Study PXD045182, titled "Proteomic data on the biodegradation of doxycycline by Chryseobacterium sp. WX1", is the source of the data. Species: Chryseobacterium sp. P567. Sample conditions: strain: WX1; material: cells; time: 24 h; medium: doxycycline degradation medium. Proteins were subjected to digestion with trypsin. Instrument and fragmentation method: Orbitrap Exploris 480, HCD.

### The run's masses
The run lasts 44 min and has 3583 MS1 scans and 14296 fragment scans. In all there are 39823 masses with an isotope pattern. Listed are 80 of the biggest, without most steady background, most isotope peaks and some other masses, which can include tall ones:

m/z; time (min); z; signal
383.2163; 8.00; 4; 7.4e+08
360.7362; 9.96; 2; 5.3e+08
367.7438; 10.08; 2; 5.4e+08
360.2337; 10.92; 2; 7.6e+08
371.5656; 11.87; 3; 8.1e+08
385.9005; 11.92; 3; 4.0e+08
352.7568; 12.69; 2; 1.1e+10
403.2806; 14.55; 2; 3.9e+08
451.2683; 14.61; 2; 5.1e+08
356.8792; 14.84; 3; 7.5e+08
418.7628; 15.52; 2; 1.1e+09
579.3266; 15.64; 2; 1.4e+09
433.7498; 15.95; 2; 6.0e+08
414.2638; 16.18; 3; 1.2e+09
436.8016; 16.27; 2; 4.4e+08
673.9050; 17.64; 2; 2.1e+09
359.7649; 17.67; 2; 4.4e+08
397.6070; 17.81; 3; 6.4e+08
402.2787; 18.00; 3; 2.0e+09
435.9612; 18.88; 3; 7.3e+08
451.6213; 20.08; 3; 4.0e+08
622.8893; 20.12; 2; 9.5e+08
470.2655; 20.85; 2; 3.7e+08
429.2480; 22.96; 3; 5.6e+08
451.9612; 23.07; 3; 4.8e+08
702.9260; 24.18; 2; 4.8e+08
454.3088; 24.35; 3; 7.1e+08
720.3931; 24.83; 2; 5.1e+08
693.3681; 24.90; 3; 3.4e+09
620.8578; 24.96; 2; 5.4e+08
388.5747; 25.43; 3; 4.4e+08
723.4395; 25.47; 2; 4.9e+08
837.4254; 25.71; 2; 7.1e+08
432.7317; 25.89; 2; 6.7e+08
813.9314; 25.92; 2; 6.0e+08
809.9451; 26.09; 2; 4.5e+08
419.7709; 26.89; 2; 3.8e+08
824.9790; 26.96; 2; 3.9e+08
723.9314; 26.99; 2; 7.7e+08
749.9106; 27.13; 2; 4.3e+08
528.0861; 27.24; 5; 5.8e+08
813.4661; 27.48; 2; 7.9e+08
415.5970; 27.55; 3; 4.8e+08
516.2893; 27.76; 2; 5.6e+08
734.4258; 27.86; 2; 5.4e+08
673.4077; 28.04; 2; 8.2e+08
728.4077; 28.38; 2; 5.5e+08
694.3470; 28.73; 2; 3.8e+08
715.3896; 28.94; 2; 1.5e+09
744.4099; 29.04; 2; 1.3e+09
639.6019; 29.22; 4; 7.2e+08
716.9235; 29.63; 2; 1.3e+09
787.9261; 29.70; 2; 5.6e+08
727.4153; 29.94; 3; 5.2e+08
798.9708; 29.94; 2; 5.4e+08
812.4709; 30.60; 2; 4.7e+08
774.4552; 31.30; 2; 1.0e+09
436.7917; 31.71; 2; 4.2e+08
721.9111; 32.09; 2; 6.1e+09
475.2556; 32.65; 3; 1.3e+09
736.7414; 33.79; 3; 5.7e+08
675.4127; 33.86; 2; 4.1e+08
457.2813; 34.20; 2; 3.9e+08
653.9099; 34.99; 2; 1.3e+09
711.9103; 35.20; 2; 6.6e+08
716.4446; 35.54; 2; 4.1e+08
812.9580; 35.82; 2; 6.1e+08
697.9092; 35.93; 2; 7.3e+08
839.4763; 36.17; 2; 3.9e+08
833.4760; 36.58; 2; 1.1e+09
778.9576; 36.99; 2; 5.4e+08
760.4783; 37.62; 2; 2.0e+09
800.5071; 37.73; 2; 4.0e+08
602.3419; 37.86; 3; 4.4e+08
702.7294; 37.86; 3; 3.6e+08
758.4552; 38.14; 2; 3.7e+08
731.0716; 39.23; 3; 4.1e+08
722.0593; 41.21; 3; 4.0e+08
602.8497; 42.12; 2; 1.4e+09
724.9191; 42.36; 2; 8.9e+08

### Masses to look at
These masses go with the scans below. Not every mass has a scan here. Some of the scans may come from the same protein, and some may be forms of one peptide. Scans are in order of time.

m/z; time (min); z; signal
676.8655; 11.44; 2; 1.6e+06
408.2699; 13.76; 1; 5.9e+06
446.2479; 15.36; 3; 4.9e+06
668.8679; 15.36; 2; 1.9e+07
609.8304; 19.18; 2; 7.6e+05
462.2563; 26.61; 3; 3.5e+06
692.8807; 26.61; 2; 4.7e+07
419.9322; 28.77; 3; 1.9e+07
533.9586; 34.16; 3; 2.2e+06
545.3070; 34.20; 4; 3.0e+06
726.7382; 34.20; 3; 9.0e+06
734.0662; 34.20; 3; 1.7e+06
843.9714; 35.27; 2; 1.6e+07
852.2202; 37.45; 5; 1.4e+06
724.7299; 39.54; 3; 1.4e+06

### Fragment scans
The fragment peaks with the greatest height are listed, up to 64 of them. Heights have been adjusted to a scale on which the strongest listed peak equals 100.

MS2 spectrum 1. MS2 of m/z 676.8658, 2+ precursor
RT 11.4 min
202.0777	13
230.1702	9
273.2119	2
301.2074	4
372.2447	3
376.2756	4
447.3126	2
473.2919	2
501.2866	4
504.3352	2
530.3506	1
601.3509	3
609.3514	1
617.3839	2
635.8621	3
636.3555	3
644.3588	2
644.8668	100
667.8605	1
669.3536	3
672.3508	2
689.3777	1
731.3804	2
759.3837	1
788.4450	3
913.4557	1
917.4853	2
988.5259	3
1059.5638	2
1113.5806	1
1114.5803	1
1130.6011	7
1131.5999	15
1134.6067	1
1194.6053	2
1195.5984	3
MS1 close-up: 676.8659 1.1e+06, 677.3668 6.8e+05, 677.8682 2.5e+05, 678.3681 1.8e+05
Best match: [TMT6plex]-AAEGNSM[Oxidation]AK[TMT6plex] (prob. 90%)
Identified fragments:
- intact tag, 230.1702
- a1, 273.2119
- b1, 301.2074
- b2, 372.2447
- y1, 376.2756
- y2, 447.3126
- a3, 473.2919
- b3, 501.2866
- y3-64, 530.3506
- y4-64, 617.3839
- a5, 644.3588
- prec-64(2+), 644.8668
- prec-18(2+), 667.8605
- b5, 672.3508
- b6, 759.3837
- y6-64, 788.4450
- b8-64, 913.4557
- y7-64, 917.4853
- y8-64, 988.5259

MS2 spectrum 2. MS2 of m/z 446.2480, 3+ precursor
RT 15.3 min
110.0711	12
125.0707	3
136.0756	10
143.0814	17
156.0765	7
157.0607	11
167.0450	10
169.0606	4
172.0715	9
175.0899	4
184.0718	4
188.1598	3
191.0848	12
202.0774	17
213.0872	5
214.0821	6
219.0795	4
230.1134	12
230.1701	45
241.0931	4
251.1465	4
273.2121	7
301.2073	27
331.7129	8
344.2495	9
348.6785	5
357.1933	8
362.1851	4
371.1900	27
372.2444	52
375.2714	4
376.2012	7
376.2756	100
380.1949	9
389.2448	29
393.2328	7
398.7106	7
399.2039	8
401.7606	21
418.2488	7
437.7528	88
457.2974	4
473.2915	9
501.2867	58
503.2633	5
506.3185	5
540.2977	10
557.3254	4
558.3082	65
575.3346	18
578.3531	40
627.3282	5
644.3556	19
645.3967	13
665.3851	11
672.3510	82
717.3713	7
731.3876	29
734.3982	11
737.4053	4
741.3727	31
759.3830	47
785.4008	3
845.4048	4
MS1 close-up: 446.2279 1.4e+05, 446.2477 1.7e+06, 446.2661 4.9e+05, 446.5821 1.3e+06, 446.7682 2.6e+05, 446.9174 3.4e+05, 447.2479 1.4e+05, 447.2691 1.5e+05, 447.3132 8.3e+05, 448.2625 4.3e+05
Compared with scan 1, this peptide measures about 15.99 Da lighter. Recurring here: scan 1's b1, b2, b3, b5, b6 and y1.
Best match: [TMT6plex]-AAEGNSMAK[TMT6plex] (prob. 99%)
Identified fragments:
- internal GN, 172.0715
- internal SM-28, 191.0848
- internal SM, 219.0795
- intact tag, 230.1701
- a1, 273.2121
- b1, 301.2073
- a2, 344.2495
- b2, 372.2444
- y1, 376.2756
- a3, 473.2915
- b3, 501.2867
- b4-18, 540.2977
- b4, 558.3082
- y3, 578.3531
- a5, 644.3556
- y4, 665.3851
- b5, 672.3510
- a6, 731.3876
- b6-18, 741.3727
- b6, 759.3830

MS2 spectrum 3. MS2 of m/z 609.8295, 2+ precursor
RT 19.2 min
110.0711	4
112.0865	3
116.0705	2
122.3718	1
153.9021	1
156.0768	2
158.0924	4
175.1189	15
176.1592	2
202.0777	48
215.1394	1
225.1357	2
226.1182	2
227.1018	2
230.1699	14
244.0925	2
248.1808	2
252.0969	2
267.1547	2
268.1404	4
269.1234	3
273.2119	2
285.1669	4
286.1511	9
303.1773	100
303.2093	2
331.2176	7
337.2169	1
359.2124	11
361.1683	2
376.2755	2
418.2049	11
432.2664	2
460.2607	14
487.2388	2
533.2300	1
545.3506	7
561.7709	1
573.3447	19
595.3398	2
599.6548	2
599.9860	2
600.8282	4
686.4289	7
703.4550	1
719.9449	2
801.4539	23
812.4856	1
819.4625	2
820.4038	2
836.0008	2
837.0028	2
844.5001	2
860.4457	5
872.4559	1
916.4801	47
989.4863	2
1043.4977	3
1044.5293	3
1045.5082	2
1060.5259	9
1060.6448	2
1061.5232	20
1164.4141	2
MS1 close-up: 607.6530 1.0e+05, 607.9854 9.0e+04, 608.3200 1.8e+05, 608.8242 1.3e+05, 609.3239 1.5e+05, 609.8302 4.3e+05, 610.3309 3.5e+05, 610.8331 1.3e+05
Best match: [TMT6plex]-ETIIDDQR (prob. 95%)
Identified fragments:
- immonium R-17, 112.0865
- y1-17, 158.0924
- y1, 175.1189
- internal TI, 215.1394
- intact tag, 230.1699
- internal DQ, 244.0925
- y2-18, 285.1669
- y2-17, 286.1511
- y2, 303.1773
- a1, 331.2176
- b1, 359.2124
- y3, 418.2049
- a2, 432.2664
- b2, 460.2607
- y4, 533.2300
- a3, 545.3506
- b3, 573.3447
- prec-18(2+), 600.8282
- b4, 686.4289
- b5, 801.4539
- y7, 860.4457
- b6, 916.4801

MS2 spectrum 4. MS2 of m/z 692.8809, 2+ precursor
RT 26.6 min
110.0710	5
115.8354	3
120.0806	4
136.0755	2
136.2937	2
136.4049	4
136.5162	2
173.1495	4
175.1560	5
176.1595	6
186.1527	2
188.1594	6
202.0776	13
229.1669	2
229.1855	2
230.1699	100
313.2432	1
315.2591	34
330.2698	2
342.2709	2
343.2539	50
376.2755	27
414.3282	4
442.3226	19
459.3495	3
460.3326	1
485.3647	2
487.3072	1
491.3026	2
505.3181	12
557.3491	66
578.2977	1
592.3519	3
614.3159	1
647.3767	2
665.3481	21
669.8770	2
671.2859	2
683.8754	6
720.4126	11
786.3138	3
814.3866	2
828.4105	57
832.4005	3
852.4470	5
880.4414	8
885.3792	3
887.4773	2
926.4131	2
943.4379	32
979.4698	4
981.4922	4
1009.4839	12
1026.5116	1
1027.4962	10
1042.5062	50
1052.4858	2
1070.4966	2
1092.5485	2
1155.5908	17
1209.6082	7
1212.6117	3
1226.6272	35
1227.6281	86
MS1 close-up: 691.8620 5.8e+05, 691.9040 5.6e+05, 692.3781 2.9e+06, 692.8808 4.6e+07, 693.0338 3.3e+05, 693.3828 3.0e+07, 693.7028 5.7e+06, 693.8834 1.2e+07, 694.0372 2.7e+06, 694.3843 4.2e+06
Best match: [TMT6plex]-IVDYC[Carbamidomethyl]EK[TMT6plex] (prob. 99%)
Identified fragments:
- immonium Y, 136.0755
- intact tag, 230.1699
- a1, 315.2591
- b1, 343.2539
- y1, 376.2755
- a2, 414.3282
- b2, 442.3226
- y2-18, 487.3072
- y2, 505.3181
- b3, 557.3491
- y3, 665.3481
- prec-18(2+), 683.8754
- b4, 720.4126
- y4, 828.4105
- a5, 852.4470
- b5, 880.4414
- y5-17, 926.4131
- y5, 943.4379
- a6, 981.4922
- b6, 1009.4839
- y6, 1042.5062

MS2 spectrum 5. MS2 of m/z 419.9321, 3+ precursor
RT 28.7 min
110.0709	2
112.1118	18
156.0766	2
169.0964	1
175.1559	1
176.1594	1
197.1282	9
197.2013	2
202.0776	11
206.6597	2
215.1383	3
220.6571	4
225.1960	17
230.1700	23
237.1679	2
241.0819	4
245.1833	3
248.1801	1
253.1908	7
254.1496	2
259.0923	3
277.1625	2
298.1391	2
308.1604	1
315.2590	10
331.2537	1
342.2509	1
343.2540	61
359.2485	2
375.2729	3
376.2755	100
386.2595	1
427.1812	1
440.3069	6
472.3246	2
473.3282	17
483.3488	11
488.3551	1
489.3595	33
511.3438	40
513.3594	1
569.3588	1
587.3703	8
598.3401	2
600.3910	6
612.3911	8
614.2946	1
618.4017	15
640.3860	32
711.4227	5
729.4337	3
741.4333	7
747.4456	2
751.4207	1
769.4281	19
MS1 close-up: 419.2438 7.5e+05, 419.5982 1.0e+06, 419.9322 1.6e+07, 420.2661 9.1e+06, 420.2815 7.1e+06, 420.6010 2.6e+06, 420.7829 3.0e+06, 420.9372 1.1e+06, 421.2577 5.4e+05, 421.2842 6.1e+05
Best match: [TMT6plex]-LPAEEIK[TMT6plex] (prob. 80%); [TMT6plex]-LPAEELK[TMT6plex] (prob. 10%)
Leucine and isoleucine cannot be told apart here.
Identified fragments (first sequence):
- internal PA, 169.0964
- intact tag, 230.1700
- internal EE-18, 241.0819
- y2(2+), 245.1833
- internal EE, 259.0923
- internal PAE, 298.1391
- a1, 315.2590
- b1, 343.2540
- y1-17, 359.2485
- y1, 376.2755
- internal PAEE, 427.1812
- b2, 440.3069
- a3, 483.3488
- y2, 489.3595
- b3, 511.3438
- y3-18, 600.3910
- a4, 612.3911
- y3, 618.4017
- b4, 640.3860
- y4-18, 729.4337
- a5, 741.4333
- y4, 747.4456
- b5-18, 751.4207
- b5, 769.4281

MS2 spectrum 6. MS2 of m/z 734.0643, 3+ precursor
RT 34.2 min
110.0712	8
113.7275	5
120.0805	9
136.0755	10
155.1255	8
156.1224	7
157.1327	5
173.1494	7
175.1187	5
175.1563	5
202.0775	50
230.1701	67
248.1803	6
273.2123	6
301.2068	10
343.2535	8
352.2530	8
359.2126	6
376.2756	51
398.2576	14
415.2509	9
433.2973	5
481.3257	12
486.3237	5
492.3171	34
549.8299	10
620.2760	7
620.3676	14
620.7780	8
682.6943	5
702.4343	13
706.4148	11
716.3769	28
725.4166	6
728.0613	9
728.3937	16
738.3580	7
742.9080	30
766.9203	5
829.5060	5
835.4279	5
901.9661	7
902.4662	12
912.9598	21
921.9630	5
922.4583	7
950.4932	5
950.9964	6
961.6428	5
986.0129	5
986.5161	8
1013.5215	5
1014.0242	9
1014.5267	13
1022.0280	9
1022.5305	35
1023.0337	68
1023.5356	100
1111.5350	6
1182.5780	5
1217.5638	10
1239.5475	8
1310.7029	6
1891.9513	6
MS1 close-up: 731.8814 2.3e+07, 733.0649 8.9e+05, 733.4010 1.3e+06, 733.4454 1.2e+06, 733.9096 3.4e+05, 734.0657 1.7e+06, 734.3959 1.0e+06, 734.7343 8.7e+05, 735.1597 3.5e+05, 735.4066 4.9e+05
Best match: [TMT6plex]-ANVSDAWEDIK[TMT6plex]DK[TMT6plex] plus a sodium ion in place of a proton (+21.982 Da), site not determined (prob. 90%)
Identified fragments:
- intact tag, 230.1701
- a1, 273.2123
- b1, 301.2068
- y1, 376.2756
- b2, 415.2509
- y4(2+), 481.3257
- a3, 486.3237
- y5(2+), 549.8299
- b5, 716.3769
- prec-18(3+), 728.0613
- prec-17(3+), 728.3937
- y8(2+), 742.9080
- y10-17(2+), 835.4279
- b12(2+), 912.9598
- y12(2+), 950.4932
- y12(2+)+i, 950.9964
- y4, 961.6428
- b9, 1239.5475

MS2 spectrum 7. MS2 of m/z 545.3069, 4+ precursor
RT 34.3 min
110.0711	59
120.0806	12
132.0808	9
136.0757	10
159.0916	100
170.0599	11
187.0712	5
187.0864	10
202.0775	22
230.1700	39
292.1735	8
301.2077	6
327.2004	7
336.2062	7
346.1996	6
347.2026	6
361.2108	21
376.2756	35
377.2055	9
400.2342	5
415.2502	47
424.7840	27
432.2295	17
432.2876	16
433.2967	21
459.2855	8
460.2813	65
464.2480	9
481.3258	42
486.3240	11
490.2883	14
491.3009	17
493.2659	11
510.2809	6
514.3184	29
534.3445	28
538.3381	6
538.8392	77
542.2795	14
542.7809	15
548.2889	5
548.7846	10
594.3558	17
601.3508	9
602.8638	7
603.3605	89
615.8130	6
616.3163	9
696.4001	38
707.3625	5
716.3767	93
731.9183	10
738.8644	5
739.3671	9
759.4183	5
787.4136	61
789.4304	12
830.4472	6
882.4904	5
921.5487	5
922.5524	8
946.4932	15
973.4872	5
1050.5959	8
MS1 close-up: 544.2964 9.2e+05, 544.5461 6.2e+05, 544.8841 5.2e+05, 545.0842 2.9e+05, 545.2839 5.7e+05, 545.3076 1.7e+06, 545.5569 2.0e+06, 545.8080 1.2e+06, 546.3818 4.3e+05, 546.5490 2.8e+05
Compared with scan 6, this peptide measures about 21.97 Da lighter. Shared peaks include that scan's b1, b2, b5, y1 and y4(2+). Shifted by that mass, divided by the ion's charge: that scan's y5(2+) to 538.8392, y8(2+) to 731.9183.
Best match: [TMT6plex]-ANVSDAWEDIK[TMT6plex]DK[TMT6plex] (prob. 99%)
Identified fragments:
- immonium W, 159.0916
- internal DA, 187.0712
- intact tag, 230.1700
- b1, 301.2077
- y1, 376.2756
- b2, 415.2502
- y3(2+), 424.7840
- y4(2+), 481.3258
- a3, 486.3240
- y2, 491.3009
- b3, 514.3184
- y5(2+), 538.8392
- y6-18(2+), 594.3558
- b4, 601.3508
- y6(2+), 603.3605
- y7(2+), 696.4001
- b5, 716.3767
- y8(2+), 731.9183
- a6, 759.4183
- b6, 787.4136
- y9(2+), 789.4304
- y11(2+), 882.4904
- b7, 973.4872

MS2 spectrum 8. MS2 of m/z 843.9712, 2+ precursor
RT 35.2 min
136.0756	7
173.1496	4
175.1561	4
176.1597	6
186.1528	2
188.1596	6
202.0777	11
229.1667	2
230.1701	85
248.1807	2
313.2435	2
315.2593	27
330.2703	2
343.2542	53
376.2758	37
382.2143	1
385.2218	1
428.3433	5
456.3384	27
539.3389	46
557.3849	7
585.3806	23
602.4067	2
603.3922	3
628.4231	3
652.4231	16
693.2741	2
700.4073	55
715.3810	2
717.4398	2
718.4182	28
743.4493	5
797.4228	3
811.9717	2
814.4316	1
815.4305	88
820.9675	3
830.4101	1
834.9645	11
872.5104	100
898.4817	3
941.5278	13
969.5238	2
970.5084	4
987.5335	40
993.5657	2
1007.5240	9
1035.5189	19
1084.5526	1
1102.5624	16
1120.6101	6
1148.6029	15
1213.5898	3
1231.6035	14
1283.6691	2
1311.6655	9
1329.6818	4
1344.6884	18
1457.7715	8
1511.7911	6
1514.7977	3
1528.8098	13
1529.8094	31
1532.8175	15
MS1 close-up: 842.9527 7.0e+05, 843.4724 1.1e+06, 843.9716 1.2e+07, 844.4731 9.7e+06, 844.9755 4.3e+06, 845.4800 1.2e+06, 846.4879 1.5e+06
Best match: [TMT6plex]-LLEDN[Deamidated]GYIYK[TMT6plex] (prob. 99%)
Identified fragments:
- immonium Y, 136.0756
- intact tag, 230.1701
- a1, 315.2593
- b1, 343.2542
- y1, 376.2758
- a2, 428.3433
- b2, 456.3384
- y2, 539.3389
- a3, 557.3849
- b3, 585.3806
- y3, 652.4231
- b4, 700.4073
- b5-18, 797.4228
- b5, 815.4305
- prec-18(2+), 834.9645
- y5, 872.5104
- y6-17, 970.5084
- y6, 987.5335
- a7, 1007.5240
- b7, 1035.5189
- y7-18, 1084.5526
- y7, 1102.5624
- a8, 1120.6101
- b8, 1148.6029
- y8-18, 1213.5898
- y8, 1231.6035
- a9, 1283.6691
- b9, 1311.6655
- y9, 1344.6884

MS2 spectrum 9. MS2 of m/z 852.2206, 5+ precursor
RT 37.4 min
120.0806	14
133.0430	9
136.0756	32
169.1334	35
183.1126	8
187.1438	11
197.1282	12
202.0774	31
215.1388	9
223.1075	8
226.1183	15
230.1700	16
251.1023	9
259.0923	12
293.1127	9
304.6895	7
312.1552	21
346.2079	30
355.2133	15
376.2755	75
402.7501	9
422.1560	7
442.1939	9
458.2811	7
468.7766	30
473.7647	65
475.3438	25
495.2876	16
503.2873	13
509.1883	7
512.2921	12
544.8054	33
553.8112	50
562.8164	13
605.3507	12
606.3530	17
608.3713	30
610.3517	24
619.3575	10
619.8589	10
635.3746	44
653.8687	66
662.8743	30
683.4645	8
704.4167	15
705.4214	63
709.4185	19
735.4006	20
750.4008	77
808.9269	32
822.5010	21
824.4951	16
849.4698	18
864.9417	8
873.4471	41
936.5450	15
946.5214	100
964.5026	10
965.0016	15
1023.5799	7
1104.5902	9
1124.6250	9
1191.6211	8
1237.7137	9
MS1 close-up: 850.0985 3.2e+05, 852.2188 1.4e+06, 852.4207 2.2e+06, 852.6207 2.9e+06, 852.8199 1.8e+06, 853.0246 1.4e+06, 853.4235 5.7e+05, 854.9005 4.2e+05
Best match: [TMT6plex]-GHAITINSTLSYEEVSLEGPQTDFSC[Carbamidomethyl]SGTPVDC[Carbamidomethyl]VK[TMT6plex] (prob. 85%); [TMT6plex]-GHAITINSTLSYEEVTLDGPQTDFSC[Carbamidomethyl]SGTPVDC[Carbamidomethyl]VK[TMT6plex] (prob. 5%)
Different peptides fit this precursor.
Identified fragments (first sequence):
- immonium F, 120.0806
- immonium C(cam), 133.0430
- immonium Y, 136.0756
- internal PV-28, 169.1334
- internal IT-28, 187.1438
- internal PV, 197.1282
- internal IT, 215.1388
- internal SY-28, 223.1075
- internal PQ, 226.1183
- intact tag, 230.1700
- internal SY, 251.1023
- internal EE, 259.0923
- internal YE, 293.1127
- b4(2+), 304.6895
- internal PVD, 312.1552
- b5-18(2+), 346.2079
- b5(2+), 355.2133
- y1, 376.2755
- b6-18(2+), 402.7501
- internal YEE, 422.1560
- internal PQTD, 442.1939
- b7(2+), 468.7766
- y6(2+), 473.7647
- y2, 475.3438
- b3, 495.2876
- b8-18(2+), 503.2873
- internal SYEE, 509.1883
- b8(2+), 512.2921
- b9-18(2+), 553.8112
- b9(2+), 562.8164
- b4, 608.3713
- b10-18(2+), 610.3517
- b10(2+), 619.3575
- b10(2+)+i, 619.8589
- y3, 635.3746
- b11-18(2+), 653.8687
- b11(2+), 662.8743
- b5, 709.4185
- b12-18(2+), 735.4006
- y4, 750.4008
- b13(2+), 808.9269
- b6, 822.5010
- y5, 849.4698
- b14-17(2+), 864.9417
- b14(2+), 873.4471
- b7, 936.5450
- y6, 946.5214
- b8, 1023.5799
- y8, 1104.5902
- b9, 1124.6250
- y9, 1191.6211
- b10, 1237.7137

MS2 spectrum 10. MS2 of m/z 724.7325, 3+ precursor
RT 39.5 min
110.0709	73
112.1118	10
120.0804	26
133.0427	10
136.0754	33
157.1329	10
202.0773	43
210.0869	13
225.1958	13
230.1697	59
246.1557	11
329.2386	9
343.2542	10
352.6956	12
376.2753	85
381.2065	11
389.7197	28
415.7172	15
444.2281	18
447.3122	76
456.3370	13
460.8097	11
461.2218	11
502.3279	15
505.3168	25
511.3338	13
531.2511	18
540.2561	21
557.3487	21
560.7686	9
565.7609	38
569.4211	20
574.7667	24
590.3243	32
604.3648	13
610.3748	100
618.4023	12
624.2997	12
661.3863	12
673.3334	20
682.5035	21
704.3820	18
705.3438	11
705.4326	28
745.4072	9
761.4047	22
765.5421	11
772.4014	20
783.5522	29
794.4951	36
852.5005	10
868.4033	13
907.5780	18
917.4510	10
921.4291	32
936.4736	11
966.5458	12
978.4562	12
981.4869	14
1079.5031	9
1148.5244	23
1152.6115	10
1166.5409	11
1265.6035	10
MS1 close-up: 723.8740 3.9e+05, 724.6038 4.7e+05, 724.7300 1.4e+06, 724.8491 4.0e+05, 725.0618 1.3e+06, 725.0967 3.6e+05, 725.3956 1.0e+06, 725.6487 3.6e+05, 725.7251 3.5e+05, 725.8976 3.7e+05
Best match: [TMT6plex]-VLDM[Oxidation]GC[Carbamidomethyl]GTSVLAIYAK[TMT6plex] (prob. 99%)
Identified fragments:
- immonium C(cam), 133.0427
- immonium Y, 136.0754
- intact tag, 230.1697
- b1, 329.2386
- y1, 376.2753
- y2, 447.3122
- b3, 557.3487
- y3, 610.3748
- b4, 704.3820
- b5, 761.4047
- y5, 794.4951
- y6, 907.5780
- b6, 921.4291
- b7, 978.4562
- b8, 1079.5031
- b9-18, 1148.5244
- b9, 1166.5409
- b10, 1265.6035

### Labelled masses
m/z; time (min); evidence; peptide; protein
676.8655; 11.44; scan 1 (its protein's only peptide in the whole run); [TMT6plex]-AAEGNSM[Oxidation]AK[TMT6plex]; HlyC/CorC family transporter (A0A411DIB7) (rests on one peptide)
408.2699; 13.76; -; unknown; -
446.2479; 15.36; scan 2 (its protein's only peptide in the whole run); [TMT6plex]-AAEGNSMAK[TMT6plex]; HlyC/CorC family transporter (A0A411DIB7) (rests on one peptide)
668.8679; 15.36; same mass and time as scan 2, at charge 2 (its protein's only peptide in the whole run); [TMT6plex]-AAEGNSMAK[TMT6plex]; HlyC/CorC family transporter (A0A411DIB7) (rests on one peptide)
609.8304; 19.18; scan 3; [TMT6plex]-ETIIDDQR; DNA mismatch repair protein MutS (A0A411DIY9)
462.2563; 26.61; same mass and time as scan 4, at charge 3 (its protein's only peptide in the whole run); [TMT6plex]-IVDYC[Carbamidomethyl]EK[TMT6plex]; 3'-5' exonuclease (A0AAD1DWM7) (rests on one peptide)
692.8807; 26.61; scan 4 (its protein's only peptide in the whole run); [TMT6plex]-IVDYC[Carbamidomethyl]EK[TMT6plex]; 3'-5' exonuclease (A0AAD1DWM7) (rests on one peptide)
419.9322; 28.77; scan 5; [TMT6plex]-LPAEEIK[TMT6plex] (I or L uncertain); surE
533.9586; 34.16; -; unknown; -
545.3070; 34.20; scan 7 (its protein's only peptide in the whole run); [TMT6plex]-ANVSDAWEDIK[TMT6plex]DK[TMT6plex]; YtxH domain-containing protein (A0A411DTF5) (rests on one peptide)
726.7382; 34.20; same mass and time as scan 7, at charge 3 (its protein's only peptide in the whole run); [TMT6plex]-ANVSDAWEDIK[TMT6plex]DK[TMT6plex]; YtxH domain-containing protein (A0A411DTF5) (rests on one peptide)
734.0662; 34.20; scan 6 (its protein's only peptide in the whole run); [TMT6plex]-ANVSDAWEDIK[TMT6plex]DK[TMT6plex], carrying a sodium ion in place of a proton (+21.982 Da) at an undetermined site; YtxH domain-containing protein (A0A411DTF5) (rests on one peptide)
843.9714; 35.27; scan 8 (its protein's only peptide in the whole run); [TMT6plex]-LLEDN[Deamidated]GYIYK[TMT6plex]; MarR family transcriptional regulator (A0A411DU50) (rests on one peptide)
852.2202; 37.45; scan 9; [TMT6plex]-GHAITINSTLSYEEVSLEGPQTDFSC[Carbamidomethyl]SGTPVDC[Carbamidomethyl]VK[TMT6plex]; -
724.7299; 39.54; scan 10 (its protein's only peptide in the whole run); [TMT6plex]-VLDM[Oxidation]GC[Carbamidomethyl]GTSVLAIYAK[TMT6plex]; prmA (rests on one peptide)